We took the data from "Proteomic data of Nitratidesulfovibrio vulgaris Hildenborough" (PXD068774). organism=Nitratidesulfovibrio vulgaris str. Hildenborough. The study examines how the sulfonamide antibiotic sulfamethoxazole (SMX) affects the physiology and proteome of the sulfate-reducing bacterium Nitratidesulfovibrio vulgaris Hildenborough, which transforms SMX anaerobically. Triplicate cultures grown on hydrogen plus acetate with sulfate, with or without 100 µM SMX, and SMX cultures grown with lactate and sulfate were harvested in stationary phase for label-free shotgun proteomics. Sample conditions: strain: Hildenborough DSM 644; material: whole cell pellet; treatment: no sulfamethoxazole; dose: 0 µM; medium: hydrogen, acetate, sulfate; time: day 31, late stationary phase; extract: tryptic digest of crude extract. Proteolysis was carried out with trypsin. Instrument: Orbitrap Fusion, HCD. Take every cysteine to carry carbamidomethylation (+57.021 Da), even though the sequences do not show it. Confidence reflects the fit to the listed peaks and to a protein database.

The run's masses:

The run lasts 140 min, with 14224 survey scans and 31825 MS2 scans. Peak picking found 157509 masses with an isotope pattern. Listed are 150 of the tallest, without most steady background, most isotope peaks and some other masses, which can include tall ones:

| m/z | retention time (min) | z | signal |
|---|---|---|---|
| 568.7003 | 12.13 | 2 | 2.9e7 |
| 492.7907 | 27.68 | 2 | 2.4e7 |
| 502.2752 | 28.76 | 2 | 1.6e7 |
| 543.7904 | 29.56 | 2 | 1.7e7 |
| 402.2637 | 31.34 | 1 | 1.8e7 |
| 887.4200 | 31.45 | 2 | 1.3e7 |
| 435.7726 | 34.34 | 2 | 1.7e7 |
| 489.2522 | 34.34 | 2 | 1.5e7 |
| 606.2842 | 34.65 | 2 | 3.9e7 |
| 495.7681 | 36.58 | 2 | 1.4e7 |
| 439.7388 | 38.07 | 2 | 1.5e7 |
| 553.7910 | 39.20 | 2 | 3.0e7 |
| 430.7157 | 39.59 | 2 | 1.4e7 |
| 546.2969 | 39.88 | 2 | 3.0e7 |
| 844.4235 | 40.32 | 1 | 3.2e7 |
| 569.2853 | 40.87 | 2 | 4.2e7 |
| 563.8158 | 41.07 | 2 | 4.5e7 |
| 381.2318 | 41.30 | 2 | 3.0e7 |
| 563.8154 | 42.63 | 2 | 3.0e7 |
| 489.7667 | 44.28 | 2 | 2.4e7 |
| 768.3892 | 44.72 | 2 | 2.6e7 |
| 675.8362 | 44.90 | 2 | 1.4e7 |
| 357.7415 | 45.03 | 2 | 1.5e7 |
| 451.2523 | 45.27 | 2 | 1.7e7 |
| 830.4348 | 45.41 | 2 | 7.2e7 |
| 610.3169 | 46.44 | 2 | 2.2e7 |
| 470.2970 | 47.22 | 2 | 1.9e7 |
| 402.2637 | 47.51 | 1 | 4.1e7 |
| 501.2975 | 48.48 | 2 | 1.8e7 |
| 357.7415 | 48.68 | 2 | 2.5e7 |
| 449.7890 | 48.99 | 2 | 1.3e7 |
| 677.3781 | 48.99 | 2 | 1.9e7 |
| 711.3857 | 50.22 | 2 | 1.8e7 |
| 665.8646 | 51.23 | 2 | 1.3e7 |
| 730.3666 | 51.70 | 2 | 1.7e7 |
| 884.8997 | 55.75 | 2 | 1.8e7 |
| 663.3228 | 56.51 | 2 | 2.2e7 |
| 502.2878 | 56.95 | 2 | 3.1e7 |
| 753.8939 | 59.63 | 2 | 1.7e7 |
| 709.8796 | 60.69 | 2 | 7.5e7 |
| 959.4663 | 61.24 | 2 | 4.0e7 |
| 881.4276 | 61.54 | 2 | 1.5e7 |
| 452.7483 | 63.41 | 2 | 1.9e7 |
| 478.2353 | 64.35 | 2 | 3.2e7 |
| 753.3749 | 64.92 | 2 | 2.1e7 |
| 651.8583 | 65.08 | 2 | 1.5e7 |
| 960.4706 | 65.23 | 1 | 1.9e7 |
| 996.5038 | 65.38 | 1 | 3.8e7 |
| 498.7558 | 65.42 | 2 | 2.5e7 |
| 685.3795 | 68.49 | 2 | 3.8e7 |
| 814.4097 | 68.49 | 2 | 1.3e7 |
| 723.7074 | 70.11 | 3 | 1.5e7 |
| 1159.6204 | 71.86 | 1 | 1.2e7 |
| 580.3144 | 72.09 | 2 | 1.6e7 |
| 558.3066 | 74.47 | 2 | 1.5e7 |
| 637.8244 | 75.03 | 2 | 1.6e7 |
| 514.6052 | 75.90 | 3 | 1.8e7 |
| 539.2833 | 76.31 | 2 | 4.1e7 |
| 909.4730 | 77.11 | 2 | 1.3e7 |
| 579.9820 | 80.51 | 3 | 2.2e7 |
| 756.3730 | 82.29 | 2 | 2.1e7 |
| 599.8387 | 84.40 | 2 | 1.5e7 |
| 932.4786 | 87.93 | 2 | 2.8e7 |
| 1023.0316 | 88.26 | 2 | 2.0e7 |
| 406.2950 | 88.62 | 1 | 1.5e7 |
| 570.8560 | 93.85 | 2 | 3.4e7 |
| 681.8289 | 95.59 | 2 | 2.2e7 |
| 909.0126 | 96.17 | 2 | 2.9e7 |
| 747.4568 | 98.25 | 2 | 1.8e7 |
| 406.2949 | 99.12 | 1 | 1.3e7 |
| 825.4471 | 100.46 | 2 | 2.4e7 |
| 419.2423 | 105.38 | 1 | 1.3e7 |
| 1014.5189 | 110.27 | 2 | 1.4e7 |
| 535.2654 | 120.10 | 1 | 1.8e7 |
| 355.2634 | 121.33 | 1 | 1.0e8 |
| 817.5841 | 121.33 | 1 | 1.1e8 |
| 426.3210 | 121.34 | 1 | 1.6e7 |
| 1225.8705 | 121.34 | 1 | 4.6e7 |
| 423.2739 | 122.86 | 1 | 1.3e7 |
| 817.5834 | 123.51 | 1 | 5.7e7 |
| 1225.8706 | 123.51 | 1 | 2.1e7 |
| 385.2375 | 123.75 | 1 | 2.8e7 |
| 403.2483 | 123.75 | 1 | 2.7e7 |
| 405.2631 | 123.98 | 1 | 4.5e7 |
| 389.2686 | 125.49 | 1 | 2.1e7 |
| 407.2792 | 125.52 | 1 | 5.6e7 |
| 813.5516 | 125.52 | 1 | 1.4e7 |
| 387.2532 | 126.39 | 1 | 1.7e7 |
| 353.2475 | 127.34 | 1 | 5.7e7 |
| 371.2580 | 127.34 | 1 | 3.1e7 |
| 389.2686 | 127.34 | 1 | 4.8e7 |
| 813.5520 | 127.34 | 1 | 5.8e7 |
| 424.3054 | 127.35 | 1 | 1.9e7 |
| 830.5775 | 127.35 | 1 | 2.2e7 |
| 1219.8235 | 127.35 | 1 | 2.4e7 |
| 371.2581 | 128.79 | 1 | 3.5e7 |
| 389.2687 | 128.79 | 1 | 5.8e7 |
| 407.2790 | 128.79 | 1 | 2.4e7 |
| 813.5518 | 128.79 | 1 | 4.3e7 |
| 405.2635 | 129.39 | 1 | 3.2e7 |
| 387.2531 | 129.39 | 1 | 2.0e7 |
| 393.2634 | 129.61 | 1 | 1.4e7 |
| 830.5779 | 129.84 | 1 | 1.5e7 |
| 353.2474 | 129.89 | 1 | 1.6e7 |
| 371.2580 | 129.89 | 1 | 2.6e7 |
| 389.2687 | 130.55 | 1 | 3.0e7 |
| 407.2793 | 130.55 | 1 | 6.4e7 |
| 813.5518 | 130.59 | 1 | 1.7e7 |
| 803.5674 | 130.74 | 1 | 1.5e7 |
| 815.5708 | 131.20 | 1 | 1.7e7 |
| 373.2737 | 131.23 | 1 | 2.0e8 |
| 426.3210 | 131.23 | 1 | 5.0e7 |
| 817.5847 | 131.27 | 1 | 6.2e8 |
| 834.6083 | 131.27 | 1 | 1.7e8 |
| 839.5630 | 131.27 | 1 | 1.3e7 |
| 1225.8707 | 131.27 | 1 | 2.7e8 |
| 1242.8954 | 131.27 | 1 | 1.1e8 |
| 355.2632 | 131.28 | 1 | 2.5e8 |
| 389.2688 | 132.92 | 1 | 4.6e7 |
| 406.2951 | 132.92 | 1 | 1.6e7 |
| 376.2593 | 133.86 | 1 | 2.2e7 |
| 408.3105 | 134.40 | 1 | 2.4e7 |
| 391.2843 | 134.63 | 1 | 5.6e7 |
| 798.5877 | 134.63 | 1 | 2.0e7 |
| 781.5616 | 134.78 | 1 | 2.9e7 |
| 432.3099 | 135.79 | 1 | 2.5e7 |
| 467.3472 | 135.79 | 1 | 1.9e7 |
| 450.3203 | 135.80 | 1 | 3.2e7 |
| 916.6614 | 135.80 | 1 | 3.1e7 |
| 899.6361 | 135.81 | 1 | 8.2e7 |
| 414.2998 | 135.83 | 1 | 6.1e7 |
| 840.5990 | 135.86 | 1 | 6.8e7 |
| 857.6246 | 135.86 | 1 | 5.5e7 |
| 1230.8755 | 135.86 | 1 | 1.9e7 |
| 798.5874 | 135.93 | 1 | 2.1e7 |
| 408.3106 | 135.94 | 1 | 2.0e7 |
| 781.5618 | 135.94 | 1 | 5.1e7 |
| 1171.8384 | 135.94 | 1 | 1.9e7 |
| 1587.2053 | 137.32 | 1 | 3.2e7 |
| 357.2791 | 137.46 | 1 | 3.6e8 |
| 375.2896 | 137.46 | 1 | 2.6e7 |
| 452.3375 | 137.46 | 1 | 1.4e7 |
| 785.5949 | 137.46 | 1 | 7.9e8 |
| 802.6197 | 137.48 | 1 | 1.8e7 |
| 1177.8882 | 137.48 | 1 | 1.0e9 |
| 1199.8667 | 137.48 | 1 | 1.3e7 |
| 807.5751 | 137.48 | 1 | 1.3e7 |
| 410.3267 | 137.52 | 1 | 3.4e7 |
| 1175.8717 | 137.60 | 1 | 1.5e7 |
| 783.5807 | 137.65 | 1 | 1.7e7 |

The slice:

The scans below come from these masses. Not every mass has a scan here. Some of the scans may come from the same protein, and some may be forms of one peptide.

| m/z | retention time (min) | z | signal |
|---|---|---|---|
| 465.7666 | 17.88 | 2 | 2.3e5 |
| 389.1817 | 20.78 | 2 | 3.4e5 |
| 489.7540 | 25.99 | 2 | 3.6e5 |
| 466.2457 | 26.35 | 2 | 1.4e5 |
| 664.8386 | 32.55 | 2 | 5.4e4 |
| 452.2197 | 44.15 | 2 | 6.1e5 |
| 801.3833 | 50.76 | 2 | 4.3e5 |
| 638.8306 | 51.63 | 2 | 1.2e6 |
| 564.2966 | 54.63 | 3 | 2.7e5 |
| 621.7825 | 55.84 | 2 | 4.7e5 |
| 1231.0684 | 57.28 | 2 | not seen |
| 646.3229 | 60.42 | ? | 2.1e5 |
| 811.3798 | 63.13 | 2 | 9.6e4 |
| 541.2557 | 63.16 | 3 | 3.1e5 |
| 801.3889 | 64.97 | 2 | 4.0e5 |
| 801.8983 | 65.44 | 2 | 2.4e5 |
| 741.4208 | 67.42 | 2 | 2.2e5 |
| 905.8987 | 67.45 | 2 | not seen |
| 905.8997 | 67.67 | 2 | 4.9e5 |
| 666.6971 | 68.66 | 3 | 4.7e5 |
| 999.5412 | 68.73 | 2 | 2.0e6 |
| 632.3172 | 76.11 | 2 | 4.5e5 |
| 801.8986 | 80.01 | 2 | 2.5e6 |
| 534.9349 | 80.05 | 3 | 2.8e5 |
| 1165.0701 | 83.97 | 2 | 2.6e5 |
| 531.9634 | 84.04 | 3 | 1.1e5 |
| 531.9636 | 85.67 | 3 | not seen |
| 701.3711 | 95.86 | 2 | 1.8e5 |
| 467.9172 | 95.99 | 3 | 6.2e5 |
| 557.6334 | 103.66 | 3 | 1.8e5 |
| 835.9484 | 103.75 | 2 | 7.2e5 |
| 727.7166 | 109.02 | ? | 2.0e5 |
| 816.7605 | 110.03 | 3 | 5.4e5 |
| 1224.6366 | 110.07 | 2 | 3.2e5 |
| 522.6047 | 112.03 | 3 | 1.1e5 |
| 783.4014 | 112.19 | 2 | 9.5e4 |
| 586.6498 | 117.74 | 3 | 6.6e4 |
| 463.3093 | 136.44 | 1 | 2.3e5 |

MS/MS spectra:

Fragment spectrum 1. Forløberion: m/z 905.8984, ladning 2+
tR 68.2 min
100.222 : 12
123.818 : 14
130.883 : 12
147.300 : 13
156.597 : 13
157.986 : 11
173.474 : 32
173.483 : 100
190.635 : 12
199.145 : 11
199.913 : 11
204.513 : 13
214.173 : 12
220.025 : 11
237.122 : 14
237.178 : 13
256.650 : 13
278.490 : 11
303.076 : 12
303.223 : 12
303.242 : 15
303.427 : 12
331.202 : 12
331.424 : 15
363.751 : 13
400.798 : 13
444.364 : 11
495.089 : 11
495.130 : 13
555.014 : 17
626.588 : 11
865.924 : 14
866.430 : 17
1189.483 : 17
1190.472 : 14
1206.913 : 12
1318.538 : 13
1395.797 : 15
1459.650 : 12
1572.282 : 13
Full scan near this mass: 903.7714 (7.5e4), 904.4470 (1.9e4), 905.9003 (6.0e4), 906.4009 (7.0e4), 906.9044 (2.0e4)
Peptide call: VVFFEGNYSEYDADR
Confidence: tentative, 60%
Next best: none
Assigned peaks:
1189.483  y10
1318.538  y11
199.145  b2

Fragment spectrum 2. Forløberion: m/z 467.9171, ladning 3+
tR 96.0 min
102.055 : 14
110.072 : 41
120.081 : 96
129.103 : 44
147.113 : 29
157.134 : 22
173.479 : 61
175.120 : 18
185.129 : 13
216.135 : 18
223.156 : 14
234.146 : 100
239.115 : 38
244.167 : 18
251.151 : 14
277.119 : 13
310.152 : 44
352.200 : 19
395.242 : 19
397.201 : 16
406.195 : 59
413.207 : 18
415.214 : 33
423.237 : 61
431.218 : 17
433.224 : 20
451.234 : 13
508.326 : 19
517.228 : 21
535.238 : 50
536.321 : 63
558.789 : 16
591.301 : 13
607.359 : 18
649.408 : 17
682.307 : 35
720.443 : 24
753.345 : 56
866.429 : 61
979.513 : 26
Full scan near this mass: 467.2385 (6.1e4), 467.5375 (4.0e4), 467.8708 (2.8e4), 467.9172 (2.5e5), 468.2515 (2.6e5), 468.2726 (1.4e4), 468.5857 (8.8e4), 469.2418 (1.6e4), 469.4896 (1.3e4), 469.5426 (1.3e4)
Peptide call: LATHILAFEGDSK
Confidence: confident, 99%
Next best: none
Assigned peaks:
147.113  y1
234.146  y2
406.195  y4
535.238  y5
682.307  y6
753.345  y7
866.429  y8
979.513  y9
558.789  y10++
185.129  b2
423.237  b4
536.321  b5
649.408  b6
720.443  b7
129.103  y1-H2O
216.135  y2-H2O
517.228  y5-H2O
157.134  a2
395.242  a4
508.326  a5
223.156  internal HI-CO
239.115  internal TH
251.151  internal HI
277.119  internal FE
310.152  internal ATH
352.200  internal THI
102.055  E immonium
110.072  H immonium
120.081  F immonium

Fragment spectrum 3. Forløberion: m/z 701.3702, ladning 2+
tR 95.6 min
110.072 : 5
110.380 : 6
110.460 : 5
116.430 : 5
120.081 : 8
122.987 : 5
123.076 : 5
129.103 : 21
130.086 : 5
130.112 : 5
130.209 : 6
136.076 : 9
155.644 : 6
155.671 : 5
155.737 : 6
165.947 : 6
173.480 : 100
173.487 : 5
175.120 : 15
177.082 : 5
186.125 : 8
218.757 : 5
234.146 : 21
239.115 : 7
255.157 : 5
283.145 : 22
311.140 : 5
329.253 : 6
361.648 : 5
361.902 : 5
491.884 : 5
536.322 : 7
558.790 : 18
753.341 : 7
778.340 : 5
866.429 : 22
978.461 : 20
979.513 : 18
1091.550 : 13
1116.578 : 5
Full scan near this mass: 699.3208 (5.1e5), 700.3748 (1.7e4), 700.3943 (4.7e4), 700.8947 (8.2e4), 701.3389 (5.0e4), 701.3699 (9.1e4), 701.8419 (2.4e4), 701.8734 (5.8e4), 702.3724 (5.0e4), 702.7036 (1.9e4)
The same neutral mass as scan 2, in a different charge state and at about the same time. The peaks in common include that scan's b5, y2, y7, y8, y9 and y10++.
Peptide call: LATHILAFEGDSK
Confidence: fairly confident, 90%
Next best: none
Assigned peaks:
234.146  y2
753.341  y7
866.429  y8
979.513  y9
1116.578  y10
558.790  y10++
536.322  b5
129.103  y1-H2O
130.086  y1-NH3
110.072  H immonium
120.081  F immonium

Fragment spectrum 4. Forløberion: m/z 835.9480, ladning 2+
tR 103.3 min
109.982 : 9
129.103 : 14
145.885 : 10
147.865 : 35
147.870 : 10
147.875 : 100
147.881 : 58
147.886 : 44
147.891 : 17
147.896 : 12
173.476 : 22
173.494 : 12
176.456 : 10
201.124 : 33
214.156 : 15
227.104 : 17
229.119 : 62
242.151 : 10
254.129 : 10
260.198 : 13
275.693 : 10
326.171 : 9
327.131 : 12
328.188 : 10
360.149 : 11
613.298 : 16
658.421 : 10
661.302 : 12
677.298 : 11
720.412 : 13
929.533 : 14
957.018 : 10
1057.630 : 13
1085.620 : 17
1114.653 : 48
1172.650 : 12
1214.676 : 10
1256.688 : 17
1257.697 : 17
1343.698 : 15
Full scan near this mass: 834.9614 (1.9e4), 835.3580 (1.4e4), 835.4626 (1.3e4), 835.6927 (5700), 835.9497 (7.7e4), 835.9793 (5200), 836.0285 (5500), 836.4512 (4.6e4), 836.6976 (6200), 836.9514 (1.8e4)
Peptide call: EVVEEGVQDIVDLVK
Confidence: fairly confident, 90%
Next best: none
Assigned peaks:
929.533  y8
1085.620  y10
1214.676  y11
1343.698  y12
229.119  b2
328.188  b3
129.103  y1-H2O
201.124  a2

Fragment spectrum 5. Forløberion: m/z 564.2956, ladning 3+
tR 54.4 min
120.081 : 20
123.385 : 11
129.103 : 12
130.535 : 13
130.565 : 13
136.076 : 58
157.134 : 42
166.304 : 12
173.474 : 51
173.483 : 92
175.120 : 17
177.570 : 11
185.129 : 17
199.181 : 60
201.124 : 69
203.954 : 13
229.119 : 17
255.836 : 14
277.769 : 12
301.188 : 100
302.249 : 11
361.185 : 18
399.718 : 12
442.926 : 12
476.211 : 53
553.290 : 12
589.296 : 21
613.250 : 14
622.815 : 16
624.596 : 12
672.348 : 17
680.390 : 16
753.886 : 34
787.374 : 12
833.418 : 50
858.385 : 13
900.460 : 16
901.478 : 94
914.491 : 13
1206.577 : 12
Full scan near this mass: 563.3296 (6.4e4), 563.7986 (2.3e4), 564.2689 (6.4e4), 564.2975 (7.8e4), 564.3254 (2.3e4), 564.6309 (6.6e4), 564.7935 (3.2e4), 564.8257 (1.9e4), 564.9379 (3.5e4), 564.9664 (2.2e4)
Peptide call: LAYVDQNRESLTPGK
Confidence: fairly confident, 90%
Next best: none
Assigned peaks:
301.188  y3
622.815  y11++
672.348  y12++
753.886  y13++
185.129  b2
129.103  y1-H2O
787.374  b7-NH3
157.134  a2
136.076  Y immonium
Probable co-eluting peptide: DLQEDKEPFIDADR (3+, m/z 564.27): y1 175.120, b2 229.119, y3 361.185, y4 476.211, y5 589.296, y7 833.418, b7 858.385

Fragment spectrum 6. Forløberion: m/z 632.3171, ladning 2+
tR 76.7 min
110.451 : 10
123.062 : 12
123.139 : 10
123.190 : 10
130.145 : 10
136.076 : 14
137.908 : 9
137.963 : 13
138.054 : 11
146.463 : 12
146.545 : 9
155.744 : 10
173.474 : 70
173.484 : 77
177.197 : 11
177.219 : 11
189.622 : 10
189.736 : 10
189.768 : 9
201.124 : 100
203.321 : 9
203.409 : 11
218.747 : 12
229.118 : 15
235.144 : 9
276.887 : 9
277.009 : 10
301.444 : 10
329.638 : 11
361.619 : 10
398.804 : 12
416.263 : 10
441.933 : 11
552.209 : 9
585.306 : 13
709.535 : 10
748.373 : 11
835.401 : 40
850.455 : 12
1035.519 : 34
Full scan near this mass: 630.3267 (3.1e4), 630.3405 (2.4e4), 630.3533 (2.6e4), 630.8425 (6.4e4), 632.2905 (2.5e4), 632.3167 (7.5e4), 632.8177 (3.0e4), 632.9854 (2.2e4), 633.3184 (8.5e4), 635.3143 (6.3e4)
Peptide call: DISLSYFYGAK
Confidence: fairly confident, 90%
Next best: none
Assigned peaks:
585.306  y5
748.373  y6
835.401  y7
1035.519  y9
229.118  b2
201.124  a2
136.076  Y immonium

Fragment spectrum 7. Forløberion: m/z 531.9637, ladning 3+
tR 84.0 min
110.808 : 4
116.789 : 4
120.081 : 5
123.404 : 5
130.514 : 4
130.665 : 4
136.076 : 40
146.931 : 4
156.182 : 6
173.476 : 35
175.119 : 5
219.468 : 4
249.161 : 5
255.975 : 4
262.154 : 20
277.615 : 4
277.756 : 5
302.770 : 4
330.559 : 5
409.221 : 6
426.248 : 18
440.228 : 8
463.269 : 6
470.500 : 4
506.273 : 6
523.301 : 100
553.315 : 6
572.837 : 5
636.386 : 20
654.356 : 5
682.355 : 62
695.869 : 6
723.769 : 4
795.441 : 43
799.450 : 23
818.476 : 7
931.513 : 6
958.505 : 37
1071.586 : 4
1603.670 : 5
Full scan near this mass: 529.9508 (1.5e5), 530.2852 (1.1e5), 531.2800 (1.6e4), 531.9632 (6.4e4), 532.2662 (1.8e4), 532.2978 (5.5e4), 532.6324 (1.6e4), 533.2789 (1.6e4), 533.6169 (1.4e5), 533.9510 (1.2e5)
Peptide call: RAPDLEIYIPPGPR
Confidence: confident, 99%
Next best: none
Assigned peaks:
175.119  y1
426.248  y4
523.301  y5
262.154  y5++
636.386  y6
799.450  y7
440.228  b4
553.315  b5
682.355  b6
795.441  b7
958.505  b8
1071.586  b9
409.221  y4-NH3
506.273  y5-NH3
654.356  a6
136.076  Y immonium

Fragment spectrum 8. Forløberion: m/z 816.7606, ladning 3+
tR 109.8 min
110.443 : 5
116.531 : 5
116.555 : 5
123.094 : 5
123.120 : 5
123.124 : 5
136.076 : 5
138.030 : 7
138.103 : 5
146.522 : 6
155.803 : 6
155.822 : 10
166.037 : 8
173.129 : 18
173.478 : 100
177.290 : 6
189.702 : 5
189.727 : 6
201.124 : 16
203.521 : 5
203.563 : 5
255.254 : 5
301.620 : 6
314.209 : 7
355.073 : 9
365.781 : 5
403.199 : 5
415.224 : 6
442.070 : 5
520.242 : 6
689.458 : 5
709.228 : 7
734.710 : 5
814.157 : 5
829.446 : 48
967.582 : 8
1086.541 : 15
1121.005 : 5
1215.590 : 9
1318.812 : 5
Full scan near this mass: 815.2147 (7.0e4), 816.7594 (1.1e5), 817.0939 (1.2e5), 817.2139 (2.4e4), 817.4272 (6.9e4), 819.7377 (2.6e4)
Peptide call: TVLAPGFTIGYLEQEPLVDETR
Confidence: fairly confident, 90%
Next best: none
Assigned peaks:
520.242  y4
829.446  y7
415.224  y7++
1086.541  y9
1215.590  y10
201.124  b2
314.209  b3
173.129  a2
403.199  internal PGFT
136.076  Y immonium

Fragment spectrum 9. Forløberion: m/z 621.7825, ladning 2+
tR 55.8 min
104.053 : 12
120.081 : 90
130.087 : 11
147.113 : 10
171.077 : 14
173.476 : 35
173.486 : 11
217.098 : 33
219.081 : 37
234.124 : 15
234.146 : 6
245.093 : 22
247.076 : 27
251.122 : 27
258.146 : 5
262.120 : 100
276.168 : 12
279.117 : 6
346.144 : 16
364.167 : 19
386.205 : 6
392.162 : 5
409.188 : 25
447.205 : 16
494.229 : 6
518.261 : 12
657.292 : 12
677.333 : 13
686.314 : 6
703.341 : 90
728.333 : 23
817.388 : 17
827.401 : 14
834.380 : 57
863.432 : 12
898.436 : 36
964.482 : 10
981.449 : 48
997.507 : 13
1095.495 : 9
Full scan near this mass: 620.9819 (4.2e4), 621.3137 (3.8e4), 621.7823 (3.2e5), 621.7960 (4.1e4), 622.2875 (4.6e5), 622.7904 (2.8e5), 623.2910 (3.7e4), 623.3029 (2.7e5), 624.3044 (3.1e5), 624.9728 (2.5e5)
Peptide call: FNFMGQDQQK
Confidence: confident, 99%
Next best: none
Assigned peaks:
147.113  y1
518.261  y4
703.341  y6
834.380  y7
981.449  y8
1095.495  y9
262.120  b2
409.188  b3
130.087  y1-NH3
258.146  y2-NH3
386.205  y3-NH3
686.314  y6-NH3
245.093  b2-NH3
392.162  b3-NH3
234.124  a2
251.122  internal FM-CO
279.117  internal FM
104.053  M immonium
120.081  F immonium
Probable co-eluting peptide: DMVAVAYMESK (2+, m/z 622.29): y2 234.146, b2 247.076, b3 346.144, y4 494.229, y5 657.292, y6 728.333, y7 827.401, y8 898.436, y9 997.507

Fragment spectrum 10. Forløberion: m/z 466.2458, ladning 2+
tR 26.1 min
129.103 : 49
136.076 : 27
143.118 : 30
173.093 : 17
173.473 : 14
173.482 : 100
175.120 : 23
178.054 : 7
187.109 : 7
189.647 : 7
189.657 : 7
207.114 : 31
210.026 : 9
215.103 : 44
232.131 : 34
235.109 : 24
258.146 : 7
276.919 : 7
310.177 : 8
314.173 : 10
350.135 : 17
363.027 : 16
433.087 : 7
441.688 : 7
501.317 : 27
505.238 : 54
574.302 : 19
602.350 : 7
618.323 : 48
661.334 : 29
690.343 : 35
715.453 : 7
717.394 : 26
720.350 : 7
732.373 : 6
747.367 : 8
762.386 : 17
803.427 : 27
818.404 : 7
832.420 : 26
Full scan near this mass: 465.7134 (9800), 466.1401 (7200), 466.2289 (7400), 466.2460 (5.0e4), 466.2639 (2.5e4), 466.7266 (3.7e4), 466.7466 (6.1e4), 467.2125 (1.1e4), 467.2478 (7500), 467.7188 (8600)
Peptide call: VDVLSGGER
Confidence: confident, 99%
Next best: none
Assigned peaks:
175.120  y1
505.238  y5
618.323  y6
717.394  y7
832.420  y8
215.103  b2
314.173  b3
187.109  a2
258.146  internal LSG

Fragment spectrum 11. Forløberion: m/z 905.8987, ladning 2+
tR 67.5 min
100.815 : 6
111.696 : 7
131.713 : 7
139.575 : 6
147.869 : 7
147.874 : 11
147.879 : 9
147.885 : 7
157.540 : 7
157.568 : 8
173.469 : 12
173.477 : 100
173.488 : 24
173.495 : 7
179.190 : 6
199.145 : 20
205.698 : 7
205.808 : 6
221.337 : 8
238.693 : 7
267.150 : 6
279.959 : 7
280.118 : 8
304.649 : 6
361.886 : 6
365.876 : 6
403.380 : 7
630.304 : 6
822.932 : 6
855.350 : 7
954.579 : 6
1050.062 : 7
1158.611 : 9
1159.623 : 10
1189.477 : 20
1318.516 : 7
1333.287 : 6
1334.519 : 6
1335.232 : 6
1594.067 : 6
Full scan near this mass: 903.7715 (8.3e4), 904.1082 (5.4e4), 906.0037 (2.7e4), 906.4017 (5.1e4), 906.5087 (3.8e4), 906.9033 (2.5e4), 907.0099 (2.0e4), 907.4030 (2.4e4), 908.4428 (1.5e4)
Peptide call: VVFFEGNYSEYDADR
Confidence: fairly confident, 90%
Next best: none
Assigned peaks:
855.350  y7
1189.477  y10
1318.516  y11
199.145  b2

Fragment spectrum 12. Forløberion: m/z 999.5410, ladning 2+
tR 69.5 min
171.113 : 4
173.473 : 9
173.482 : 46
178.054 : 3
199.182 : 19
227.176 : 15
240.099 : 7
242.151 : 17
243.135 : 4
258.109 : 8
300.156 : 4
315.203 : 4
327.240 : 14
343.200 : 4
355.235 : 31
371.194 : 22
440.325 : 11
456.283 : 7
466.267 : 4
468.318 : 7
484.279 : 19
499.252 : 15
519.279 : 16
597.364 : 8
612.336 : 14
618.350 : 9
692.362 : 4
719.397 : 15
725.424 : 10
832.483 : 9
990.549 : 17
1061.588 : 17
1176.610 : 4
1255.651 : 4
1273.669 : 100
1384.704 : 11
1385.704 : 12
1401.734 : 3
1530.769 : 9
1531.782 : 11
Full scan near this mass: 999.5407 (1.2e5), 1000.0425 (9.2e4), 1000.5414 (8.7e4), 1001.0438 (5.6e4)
Peptide call: IIAGLEQPDAGTLTVGDTVK
Confidence: confident, 99%
Next best: none
Assigned peaks:
519.279  y5
618.350  y6
719.397  y7
832.483  y8
990.549  y10
1061.588  y11
1176.610  y12
1273.669  y13
1401.734  y14
1530.769  y15
227.176  b2
355.235  b4
468.318  b5
597.364  b6
725.424  b7
1255.651  y13-H2O
1384.704  y14-NH3
692.362  y14-H2O++
199.182  a2
327.240  a4
440.325  a5
171.113  internal GL
240.099  internal EQ-H2O
242.151  internal IAG
243.135  internal LE
258.109  internal EQ
300.156  internal GLE
343.200  internal AGTL
371.194  internal LEQ
1385.704  y14-NH3 iso1
1531.782  y15 iso1

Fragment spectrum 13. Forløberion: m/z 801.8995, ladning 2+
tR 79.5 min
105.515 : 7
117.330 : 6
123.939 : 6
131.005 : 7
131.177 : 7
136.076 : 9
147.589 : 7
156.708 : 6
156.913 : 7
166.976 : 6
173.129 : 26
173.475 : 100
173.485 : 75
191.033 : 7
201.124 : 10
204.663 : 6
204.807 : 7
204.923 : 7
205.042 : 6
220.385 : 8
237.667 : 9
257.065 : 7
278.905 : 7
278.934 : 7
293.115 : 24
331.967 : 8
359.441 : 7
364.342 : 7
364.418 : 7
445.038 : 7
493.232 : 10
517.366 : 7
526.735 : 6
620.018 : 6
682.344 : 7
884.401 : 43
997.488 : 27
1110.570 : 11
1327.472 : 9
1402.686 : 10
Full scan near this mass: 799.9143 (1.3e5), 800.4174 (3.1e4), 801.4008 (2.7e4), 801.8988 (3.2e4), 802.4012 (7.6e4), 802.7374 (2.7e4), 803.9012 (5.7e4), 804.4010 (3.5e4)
Peptide call: TVYELISDGYDTVK
Confidence: fairly confident, 90%
Next best: none
Assigned peaks:
682.344  y6
884.401  y8
997.488  y9
1110.570  y10
1402.686  y12
201.124  b2
493.232  b4
173.129  a2
136.076  Y immonium

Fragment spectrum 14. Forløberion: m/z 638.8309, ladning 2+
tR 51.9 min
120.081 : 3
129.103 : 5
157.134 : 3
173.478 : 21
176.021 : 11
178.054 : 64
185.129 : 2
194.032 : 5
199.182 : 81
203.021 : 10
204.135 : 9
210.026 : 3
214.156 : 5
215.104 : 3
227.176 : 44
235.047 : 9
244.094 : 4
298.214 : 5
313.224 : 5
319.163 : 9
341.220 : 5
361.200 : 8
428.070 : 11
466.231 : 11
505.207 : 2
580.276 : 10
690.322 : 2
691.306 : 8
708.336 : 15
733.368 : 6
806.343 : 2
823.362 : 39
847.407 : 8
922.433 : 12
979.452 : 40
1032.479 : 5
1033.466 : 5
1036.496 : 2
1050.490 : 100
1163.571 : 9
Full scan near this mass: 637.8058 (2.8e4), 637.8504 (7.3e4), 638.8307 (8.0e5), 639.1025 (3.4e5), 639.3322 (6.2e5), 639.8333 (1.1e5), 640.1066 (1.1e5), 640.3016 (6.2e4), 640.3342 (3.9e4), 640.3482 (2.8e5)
Peptide call: ILAGVDQNFDGK
Confidence: confident, 99%
Next best: none
Assigned peaks:
204.135  y2
319.163  y3
466.231  y4
580.276  y5
708.336  y6
823.362  y7
922.433  y8
979.452  y9
1050.490  y10
1163.571  y11
227.176  b2
298.214  b3
129.103  y1-H2O
690.322  y6-H2O
691.306  y6-NH3
806.343  y7-NH3
1032.479  y10-H2O
1033.466  y10-NH3
199.182  a2
157.134  internal LA-CO
185.129  internal LA
215.104  internal VD
244.094  internal DQ
341.220  internal LAGV
505.207  internal DQNF
120.081  F immonium

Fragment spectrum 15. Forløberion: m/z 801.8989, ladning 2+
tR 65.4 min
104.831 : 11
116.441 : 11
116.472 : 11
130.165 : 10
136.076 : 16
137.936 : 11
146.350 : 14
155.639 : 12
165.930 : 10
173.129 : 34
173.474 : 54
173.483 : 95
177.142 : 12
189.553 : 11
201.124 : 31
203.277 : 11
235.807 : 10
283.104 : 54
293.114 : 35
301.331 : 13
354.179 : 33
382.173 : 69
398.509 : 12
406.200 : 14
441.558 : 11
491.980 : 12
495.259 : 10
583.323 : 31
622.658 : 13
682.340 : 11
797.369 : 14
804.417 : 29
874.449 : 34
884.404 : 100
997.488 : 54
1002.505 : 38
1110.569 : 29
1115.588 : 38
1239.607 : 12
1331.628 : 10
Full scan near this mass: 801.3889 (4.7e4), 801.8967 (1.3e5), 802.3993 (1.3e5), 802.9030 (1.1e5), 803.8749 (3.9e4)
The same precursor as scan 13, but 14 min earlier. Shared peaks include that scan's b2, y6, y8, y9 and y10.
Peptide call: TVYELISDGYDTVK
Confidence: confident, 99%
Next best: none
Assigned peaks:
682.340  y6
797.369  y7
884.404  y8
997.488  y9
1110.569  y10
1239.607  y11
201.124  b2
173.129  a2
406.200  internal YEL
136.076  Y immonium

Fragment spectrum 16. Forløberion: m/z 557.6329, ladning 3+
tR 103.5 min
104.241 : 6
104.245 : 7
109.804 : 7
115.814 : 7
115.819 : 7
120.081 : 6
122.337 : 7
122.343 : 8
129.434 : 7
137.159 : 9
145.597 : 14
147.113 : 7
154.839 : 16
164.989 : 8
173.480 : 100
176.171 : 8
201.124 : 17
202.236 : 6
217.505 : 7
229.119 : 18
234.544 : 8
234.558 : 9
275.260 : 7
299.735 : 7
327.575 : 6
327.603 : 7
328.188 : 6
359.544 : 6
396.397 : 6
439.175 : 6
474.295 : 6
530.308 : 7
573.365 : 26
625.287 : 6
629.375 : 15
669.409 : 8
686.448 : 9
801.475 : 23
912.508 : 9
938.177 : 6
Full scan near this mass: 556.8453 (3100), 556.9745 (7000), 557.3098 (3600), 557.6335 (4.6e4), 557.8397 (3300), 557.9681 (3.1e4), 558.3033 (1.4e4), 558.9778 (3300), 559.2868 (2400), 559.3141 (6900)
Peptide call: EVVEEGVQDIVDLVK
Confidence: confident, 99%
Next best: none
Assigned peaks:
147.113  y1
474.295  y4
573.365  y5
686.448  y6
801.475  y7
229.119  b2
328.188  b3
912.508  y8-NH3
625.287  b6-H2O
201.124  a2

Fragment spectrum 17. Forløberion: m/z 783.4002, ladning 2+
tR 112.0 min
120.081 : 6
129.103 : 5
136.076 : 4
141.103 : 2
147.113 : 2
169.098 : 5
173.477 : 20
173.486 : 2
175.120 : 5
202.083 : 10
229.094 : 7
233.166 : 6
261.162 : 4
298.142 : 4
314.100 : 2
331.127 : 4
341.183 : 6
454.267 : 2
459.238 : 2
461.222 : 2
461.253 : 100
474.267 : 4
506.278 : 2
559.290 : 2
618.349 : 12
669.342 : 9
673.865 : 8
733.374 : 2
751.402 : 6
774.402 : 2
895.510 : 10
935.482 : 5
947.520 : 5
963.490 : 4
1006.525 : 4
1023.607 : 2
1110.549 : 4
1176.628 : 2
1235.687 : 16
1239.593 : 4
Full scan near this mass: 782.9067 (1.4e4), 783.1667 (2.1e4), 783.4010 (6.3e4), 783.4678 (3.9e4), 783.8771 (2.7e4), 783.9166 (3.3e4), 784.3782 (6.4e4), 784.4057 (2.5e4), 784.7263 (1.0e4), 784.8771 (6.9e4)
Peptide call: SNEPDKIIYSMIR
Confidence: confident, 99%
Next best: none
Assigned peaks:
175.120  y1
506.278  y4
669.342  y5
895.510  y7
1023.607  y8
1235.687  y10
618.349  y10++
202.083  b2
331.127  b3
673.865  y11-H2O++
314.100  b3-NH3
774.402  parent-H2O++
341.183  internal PDK
454.267  internal PDKI
136.076  Y immonium
Probable co-eluting peptide: NNVEFMVADEASLK (2+, m/z 783.88): y1 147.113, b2 229.094, y7 733.374, y9 963.490, y10 1110.549, y11 1239.593

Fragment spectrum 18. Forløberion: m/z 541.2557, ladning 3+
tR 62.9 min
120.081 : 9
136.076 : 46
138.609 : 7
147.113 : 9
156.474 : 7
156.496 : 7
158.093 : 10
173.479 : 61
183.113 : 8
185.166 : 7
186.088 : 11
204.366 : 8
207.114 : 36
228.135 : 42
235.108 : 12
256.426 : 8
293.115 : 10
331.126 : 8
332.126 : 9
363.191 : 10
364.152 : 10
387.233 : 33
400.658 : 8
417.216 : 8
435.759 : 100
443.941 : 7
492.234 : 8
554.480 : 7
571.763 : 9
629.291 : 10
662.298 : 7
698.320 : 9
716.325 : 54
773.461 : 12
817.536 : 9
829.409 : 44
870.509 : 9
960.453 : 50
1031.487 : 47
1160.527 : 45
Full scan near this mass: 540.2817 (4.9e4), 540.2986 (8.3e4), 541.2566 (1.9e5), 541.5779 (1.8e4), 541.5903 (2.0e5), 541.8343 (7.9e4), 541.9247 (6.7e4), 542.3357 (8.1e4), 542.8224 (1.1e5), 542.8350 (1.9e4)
Peptide call: INAYEAMLSHESEK
Confidence: confident, 99%
Next best: none
Assigned peaks:
147.113  y1
363.191  y3
492.234  y4
629.291  y5
716.325  y6
829.409  y7
960.453  y8
1031.487  y9
1160.527  y10
662.298  y11++
228.135  b2
698.320  y6-H2O
571.763  y10-H2O++
158.093  internal NA-CO
186.088  internal NA
207.114  internal AY-CO
235.108  internal AY
293.115  internal YE
364.152  internal AYE
136.076  Y immonium

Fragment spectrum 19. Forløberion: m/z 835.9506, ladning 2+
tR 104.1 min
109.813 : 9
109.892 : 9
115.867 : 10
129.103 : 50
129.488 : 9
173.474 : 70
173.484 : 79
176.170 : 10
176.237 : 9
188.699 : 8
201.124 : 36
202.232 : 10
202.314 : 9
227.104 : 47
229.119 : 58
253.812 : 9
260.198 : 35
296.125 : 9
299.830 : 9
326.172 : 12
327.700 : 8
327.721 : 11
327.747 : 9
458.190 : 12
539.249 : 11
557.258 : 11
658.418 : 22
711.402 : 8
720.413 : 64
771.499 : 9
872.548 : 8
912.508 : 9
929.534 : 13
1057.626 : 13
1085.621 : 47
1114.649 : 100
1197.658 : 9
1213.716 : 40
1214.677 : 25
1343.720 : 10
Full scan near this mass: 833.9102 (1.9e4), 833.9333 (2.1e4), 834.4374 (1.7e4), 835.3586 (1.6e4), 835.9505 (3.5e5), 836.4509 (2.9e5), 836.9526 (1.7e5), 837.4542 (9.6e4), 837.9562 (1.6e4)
Same precursor as scan 4. The peaks in common include that scan's b2, y8, y10, y11 and y12.
Peptide call: EVVEEGVQDIVDLVK
Confidence: fairly confident, 90%
Next best: none
Assigned peaks:
929.534  y8
1085.621  y10
1214.677  y11
1343.720  y12
229.119  b2
129.103  y1-H2O
912.508  y8-NH3
1197.658  y11-NH3
201.124  a2

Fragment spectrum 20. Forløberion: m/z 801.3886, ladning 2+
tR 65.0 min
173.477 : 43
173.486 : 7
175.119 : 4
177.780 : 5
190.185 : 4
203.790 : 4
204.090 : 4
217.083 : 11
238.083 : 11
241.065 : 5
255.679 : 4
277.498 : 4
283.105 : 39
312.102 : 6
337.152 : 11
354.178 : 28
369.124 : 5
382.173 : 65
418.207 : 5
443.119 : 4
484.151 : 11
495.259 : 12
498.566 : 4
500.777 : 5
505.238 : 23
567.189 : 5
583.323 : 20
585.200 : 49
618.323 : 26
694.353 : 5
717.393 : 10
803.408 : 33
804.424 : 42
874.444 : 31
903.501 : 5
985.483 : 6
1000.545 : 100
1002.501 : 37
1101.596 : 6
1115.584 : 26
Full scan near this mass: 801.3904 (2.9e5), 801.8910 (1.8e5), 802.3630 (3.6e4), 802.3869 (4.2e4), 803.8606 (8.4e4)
Peptide call: CPAGDTPVSVISGGER
Confidence: fairly confident, 90%
Next best: none
Assigned peaks:
175.119  y1
418.207  y4
505.238  y5
618.323  y6
717.393  y7
804.424  y8
903.501  y9
1000.545  y10
500.777  y10++
1101.596  y11

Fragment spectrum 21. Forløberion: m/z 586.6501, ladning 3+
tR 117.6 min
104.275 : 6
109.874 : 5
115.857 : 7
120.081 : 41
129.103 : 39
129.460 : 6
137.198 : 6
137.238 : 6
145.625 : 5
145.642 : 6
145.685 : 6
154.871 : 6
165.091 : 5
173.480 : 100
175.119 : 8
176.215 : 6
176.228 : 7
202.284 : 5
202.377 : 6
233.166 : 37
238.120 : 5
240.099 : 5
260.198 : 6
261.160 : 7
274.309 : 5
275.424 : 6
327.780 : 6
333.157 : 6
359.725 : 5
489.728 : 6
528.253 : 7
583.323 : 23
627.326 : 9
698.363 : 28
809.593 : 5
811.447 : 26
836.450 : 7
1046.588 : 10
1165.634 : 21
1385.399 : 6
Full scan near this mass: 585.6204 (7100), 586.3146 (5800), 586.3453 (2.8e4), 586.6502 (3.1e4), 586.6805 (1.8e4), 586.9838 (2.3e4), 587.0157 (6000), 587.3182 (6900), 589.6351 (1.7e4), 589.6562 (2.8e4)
Peptide call: FLQGFPGTVIAVTHDR
Confidence: fairly confident, 90%
Next best: none
Assigned peaks:
175.119  y1
528.253  y4
627.326  y5
698.363  y6
811.447  y7
1165.634  y11
583.323  y11++
261.160  b2
233.166  a2
333.157  internal QGF
120.081  F immonium

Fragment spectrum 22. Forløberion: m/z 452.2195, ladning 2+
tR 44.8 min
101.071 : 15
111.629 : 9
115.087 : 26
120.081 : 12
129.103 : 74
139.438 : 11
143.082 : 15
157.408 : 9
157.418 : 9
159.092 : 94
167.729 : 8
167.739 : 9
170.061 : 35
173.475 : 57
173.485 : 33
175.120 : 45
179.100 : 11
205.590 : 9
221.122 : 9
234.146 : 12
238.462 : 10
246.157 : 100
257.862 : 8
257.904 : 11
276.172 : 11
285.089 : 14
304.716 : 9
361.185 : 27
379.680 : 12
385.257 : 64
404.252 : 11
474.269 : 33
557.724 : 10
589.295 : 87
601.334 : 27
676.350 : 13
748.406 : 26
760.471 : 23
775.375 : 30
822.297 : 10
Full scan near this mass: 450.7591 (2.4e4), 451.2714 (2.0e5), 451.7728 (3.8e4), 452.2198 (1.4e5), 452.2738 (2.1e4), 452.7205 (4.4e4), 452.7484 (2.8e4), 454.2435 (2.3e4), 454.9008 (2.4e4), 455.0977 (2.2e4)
Peptide call: GAWDLDAR
Confidence: confident, 99%
Next best: none
Assigned peaks:
175.120  y1
246.157  y2
361.185  y3
474.269  y4
589.295  y5
775.375  y6
379.680  y6-NH3++
101.071  a2
159.092  W immonium

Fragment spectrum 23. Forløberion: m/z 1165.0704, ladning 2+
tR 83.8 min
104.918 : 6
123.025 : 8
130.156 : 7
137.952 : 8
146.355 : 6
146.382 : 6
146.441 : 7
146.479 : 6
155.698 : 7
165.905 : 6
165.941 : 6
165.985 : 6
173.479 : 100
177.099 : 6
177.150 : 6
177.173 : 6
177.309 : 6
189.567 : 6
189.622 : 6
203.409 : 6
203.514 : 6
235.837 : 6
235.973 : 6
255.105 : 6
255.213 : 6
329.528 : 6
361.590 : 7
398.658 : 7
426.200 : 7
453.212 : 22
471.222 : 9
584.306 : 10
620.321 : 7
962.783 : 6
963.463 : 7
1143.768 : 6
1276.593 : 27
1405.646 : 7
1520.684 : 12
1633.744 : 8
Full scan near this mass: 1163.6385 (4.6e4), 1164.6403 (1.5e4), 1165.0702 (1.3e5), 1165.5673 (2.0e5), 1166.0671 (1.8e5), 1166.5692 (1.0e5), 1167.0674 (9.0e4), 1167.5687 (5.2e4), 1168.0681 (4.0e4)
Peptide call: EGANVILLDEPTNDLDVNTMR
Confidence: tentative, 60%
Next best: none
Assigned peaks:
620.321  y5
963.463  y8
471.222  b5
584.306  b6
453.212  b5-H2O

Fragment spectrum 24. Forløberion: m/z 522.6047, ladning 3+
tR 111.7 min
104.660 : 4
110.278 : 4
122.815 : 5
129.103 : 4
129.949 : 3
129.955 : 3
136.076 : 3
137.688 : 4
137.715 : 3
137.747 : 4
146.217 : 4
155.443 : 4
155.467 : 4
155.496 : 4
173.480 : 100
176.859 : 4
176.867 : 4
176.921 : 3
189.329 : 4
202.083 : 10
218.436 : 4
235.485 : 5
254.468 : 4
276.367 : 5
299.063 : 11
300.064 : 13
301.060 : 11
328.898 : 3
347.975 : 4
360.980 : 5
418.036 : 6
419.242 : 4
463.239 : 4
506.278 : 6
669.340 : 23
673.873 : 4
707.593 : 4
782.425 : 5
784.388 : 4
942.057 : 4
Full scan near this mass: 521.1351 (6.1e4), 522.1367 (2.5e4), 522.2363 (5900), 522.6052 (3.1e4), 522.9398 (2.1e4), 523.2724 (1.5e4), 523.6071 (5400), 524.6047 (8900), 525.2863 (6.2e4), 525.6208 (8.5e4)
Same neutral mass as scan 17, in a different charge state and at about the same time. The peaks in common include that scan's b2, y4 and y5.
Peptide call: SNEPDKIIYSMIR
Confidence: fairly confident, 90%
Next best: none
Assigned peaks:
419.242  y3
506.278  y4
669.340  y5
782.425  y6
202.083  b2
784.388  b7
136.076  Y immonium

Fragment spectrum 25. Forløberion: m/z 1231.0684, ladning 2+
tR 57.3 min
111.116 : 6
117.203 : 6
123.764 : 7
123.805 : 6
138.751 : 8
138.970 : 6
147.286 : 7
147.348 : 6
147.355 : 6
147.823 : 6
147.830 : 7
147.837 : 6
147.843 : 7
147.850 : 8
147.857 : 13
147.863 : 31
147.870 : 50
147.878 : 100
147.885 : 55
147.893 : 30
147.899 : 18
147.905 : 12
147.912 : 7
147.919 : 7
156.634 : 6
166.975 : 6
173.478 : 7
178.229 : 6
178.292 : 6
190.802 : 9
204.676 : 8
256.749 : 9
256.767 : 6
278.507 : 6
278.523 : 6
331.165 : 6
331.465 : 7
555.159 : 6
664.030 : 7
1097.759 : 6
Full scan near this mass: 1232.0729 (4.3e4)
Peptide call: unknown

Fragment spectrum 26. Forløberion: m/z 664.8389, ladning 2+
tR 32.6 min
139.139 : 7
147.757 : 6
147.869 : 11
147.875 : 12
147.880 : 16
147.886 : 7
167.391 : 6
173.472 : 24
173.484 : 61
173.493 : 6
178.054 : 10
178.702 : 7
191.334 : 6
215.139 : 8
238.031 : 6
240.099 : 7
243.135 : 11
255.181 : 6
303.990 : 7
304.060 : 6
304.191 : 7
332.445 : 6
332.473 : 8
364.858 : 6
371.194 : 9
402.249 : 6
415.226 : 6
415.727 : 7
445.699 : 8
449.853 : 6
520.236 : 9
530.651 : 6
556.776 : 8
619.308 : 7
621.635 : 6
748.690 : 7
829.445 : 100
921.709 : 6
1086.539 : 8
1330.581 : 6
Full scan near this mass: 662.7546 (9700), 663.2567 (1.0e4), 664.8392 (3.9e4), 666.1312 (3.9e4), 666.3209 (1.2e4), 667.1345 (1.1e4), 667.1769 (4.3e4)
Compared with scan 8, the neutral mass is about 1119.60 Da lighter. Shared peaks include that scan's y4, y7, y7++ and y9.
Peptide call: LEQEPLVDETR
Confidence: confident, 99%
Next best: none
Assigned peaks:
520.236  y4
619.308  y5
829.445  y7
415.226  y7++
1086.539  y9
243.135  b2
371.194  b3
215.139  a2

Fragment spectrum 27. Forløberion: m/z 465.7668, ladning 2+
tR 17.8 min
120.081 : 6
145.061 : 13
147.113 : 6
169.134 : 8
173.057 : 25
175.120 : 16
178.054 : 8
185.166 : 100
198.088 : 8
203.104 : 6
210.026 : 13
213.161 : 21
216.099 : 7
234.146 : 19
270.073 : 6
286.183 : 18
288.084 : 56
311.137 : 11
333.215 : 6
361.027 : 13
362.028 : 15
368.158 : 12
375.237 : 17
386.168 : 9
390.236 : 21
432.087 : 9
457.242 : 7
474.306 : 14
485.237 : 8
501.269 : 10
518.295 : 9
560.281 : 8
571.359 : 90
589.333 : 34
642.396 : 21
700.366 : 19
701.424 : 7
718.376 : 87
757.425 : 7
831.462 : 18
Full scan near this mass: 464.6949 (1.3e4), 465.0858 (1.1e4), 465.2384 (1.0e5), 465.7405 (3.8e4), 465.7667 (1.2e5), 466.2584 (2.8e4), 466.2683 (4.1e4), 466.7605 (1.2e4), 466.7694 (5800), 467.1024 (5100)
Peptide call: VIEAQGVSK
Confidence: confident, 99%
Next best: none
Assigned peaks:
147.113  y1
234.146  y2
333.215  y3
390.236  y4
518.295  y5
589.333  y6
718.376  y7
831.462  y8
213.161  b2
501.269  y5-NH3
700.366  y7-H2O
185.166  a2
386.168  internal EAQG
Probable co-eluting peptide: DGDAPVTVR (2+, m/z 465.24): b2 173.057, y1 175.120, b3 288.084, y3 375.237, y4 474.306, y5 571.359, y6 642.396, y7 757.425

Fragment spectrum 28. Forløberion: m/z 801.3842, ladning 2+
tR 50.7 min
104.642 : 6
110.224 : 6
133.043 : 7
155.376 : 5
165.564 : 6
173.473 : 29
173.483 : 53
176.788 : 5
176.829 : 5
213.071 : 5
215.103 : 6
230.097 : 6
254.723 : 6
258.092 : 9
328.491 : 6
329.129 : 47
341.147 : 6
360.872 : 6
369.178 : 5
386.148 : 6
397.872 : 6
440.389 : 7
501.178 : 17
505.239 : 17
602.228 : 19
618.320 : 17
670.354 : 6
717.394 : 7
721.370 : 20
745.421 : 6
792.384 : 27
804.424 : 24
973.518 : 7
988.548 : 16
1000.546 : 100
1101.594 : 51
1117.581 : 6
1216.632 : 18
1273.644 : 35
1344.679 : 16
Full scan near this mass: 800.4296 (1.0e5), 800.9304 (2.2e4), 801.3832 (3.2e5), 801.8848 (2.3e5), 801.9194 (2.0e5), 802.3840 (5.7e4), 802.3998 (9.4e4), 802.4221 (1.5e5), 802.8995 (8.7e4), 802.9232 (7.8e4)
The same precursor as scan 20, but 14 min earlier. Recurring here: scan 20's y5, y6, y7, y8, y10 and y11.
Peptide call: CPAGDTPVSVISGGER
Confidence: confident, 99%
Next best: none
Assigned peaks:
505.239  y5
618.320  y6
717.394  y7
804.424  y8
1000.546  y10
1101.594  y11
1216.632  y12
1273.644  y13
1344.679  y14
721.370  y15++
258.092  b2
329.129  b3
386.148  b4
501.178  b5
602.228  b6
133.043  a1
230.097  a2
792.384  parent-H2O++
341.147  internal PAGD

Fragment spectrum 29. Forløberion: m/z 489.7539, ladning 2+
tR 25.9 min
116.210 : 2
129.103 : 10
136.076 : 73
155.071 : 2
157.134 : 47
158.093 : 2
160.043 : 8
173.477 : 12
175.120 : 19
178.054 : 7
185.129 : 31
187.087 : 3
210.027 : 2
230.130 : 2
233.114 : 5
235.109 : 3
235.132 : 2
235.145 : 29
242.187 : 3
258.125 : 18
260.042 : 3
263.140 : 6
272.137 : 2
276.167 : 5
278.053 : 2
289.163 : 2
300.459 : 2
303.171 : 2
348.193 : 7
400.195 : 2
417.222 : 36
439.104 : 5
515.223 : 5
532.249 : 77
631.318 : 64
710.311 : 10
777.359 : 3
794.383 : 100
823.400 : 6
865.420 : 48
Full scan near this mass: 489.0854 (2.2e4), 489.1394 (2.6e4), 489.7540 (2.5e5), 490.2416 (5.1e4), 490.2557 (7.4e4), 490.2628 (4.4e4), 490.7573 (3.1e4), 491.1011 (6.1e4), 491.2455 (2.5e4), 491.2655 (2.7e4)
Peptide call: LAYVDQNR
Confidence: confident, 99%
Next best: none
Assigned peaks:
175.120  y1
289.163  y2
417.222  y3
532.249  y4
631.318  y5
794.383  y6
865.420  y7
185.129  b2
348.193  b3
158.093  y1-NH3
272.137  y2-NH3
400.195  y3-NH3
515.223  y4-NH3
777.359  y6-NH3
157.134  a2
235.109  internal AY
235.145  internal YV-CO
263.140  internal YV
136.076  Y immonium

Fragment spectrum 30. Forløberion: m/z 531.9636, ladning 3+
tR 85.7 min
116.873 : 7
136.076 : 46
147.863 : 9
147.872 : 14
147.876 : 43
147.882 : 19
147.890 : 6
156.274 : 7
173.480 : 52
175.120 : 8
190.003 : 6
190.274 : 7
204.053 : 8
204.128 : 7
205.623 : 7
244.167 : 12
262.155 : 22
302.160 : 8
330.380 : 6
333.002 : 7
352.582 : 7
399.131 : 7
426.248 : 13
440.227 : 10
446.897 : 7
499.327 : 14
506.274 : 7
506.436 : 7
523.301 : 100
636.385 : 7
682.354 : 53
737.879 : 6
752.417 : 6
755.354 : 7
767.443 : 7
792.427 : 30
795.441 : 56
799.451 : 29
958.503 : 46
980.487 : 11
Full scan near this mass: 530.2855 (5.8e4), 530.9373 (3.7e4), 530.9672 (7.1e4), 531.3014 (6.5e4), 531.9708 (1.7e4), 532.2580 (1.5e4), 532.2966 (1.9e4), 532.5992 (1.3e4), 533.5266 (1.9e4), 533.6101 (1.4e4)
Same precursor as scan 7, but 2 min later. Recurring here: scan 7's b7, b8, y1, y4, y5, y5++, y6 and y7.
Peptide call: RAPDLEIYIPPGPR
Confidence: confident, 99%
Next best: none
Assigned peaks:
175.120  y1
426.248  y4
523.301  y5
262.155  y5++
636.385  y6
799.451  y7
440.227  b4
682.354  b6
795.441  b7
958.503  b8
506.274  y5-NH3
767.443  a7
136.076  Y immonium

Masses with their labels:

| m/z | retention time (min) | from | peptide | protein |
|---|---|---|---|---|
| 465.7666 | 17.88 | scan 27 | VIEAQGVSK | ettA |
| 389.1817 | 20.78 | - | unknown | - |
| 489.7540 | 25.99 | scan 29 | LAYVDQNR | ettA |
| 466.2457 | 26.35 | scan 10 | VDVLSGGER | ettA |
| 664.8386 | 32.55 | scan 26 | LEQEPLVDETR | ettA |
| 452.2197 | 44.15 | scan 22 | GAWDLDAR | ettA |
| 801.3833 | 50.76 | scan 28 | CPAGDTPVSVISGGER | ettA |
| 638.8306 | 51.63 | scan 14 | ILAGVDQNFDGK | ettA |
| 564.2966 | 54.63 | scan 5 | LAYVDQNRESLTPGK | ettA |
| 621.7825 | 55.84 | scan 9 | FNFMGQDQQK | ettA |
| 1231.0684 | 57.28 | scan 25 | unknown | - |
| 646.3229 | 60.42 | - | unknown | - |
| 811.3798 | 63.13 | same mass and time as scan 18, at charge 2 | INAYEAMLSHESEK | ettA |
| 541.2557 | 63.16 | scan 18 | INAYEAMLSHESEK | ettA |
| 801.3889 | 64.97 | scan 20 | CPAGDTPVSVISGGER | ettA |
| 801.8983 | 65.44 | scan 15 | TVYELISDGYDTVK | ettA |
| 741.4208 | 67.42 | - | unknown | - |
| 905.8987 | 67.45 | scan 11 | VVFFEGNYSEYDADR | ettA |
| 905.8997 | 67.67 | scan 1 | VVFFEGNYSEYDADR (uncertain) | ettA, if the peptide is right |
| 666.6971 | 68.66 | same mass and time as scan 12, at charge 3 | IIAGLEQPDAGTLTVGDTVK | ettA |
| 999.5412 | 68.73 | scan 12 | IIAGLEQPDAGTLTVGDTVK | ettA |
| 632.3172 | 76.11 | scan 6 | DISLSYFYGAK | ettA |
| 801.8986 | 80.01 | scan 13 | TVYELISDGYDTVK | ettA |
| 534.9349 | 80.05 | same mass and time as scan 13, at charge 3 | TVYELISDGYDTVK | ettA |
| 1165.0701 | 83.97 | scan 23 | EGANVILLDEPTNDLDVNTMR (uncertain) | ettA, if the peptide is right |
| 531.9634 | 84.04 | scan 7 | RAPDLEIYIPPGPR | ettA |
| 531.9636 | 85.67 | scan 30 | RAPDLEIYIPPGPR | ettA |
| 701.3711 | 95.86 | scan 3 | LATHILAFEGDSK | ettA |
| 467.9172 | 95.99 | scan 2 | LATHILAFEGDSK | ettA |
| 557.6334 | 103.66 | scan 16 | EVVEEGVQDIVDLVK | ettA |
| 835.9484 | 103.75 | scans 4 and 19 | EVVEEGVQDIVDLVK | ettA |
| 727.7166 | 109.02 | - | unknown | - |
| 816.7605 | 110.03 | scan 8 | TVLAPGFTIGYLEQEPLVDETR | ettA |
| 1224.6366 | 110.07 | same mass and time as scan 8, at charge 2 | TVLAPGFTIGYLEQEPLVDETR | ettA |
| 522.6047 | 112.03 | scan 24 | SNEPDKIIYSMIR | ettA |
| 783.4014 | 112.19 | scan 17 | SNEPDKIIYSMIR | ettA |
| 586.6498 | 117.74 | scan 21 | FLQGFPGTVIAVTHDR | ettA |
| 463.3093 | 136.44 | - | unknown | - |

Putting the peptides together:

- Scans 2, 3, 4, 5, 6, 7, 8, 9, 10, 11, 12, 13, 14, 15, 16, 17, 18, 19, 20, 21, 22, 24, 26, 27, 28, 29 and 30: 20 peptides of Energy-dependent translational throttle protein EttA (ettA, Q728L7). These scans cover residues 2-14, 27-37, 54-87, 91-105, 141-148, 158-173, 209-224, 296-323, 328-336, 373-421, 436-445, 447-455 and 512-539 of its 560 residues. Scans 1 and 23 may belong here too.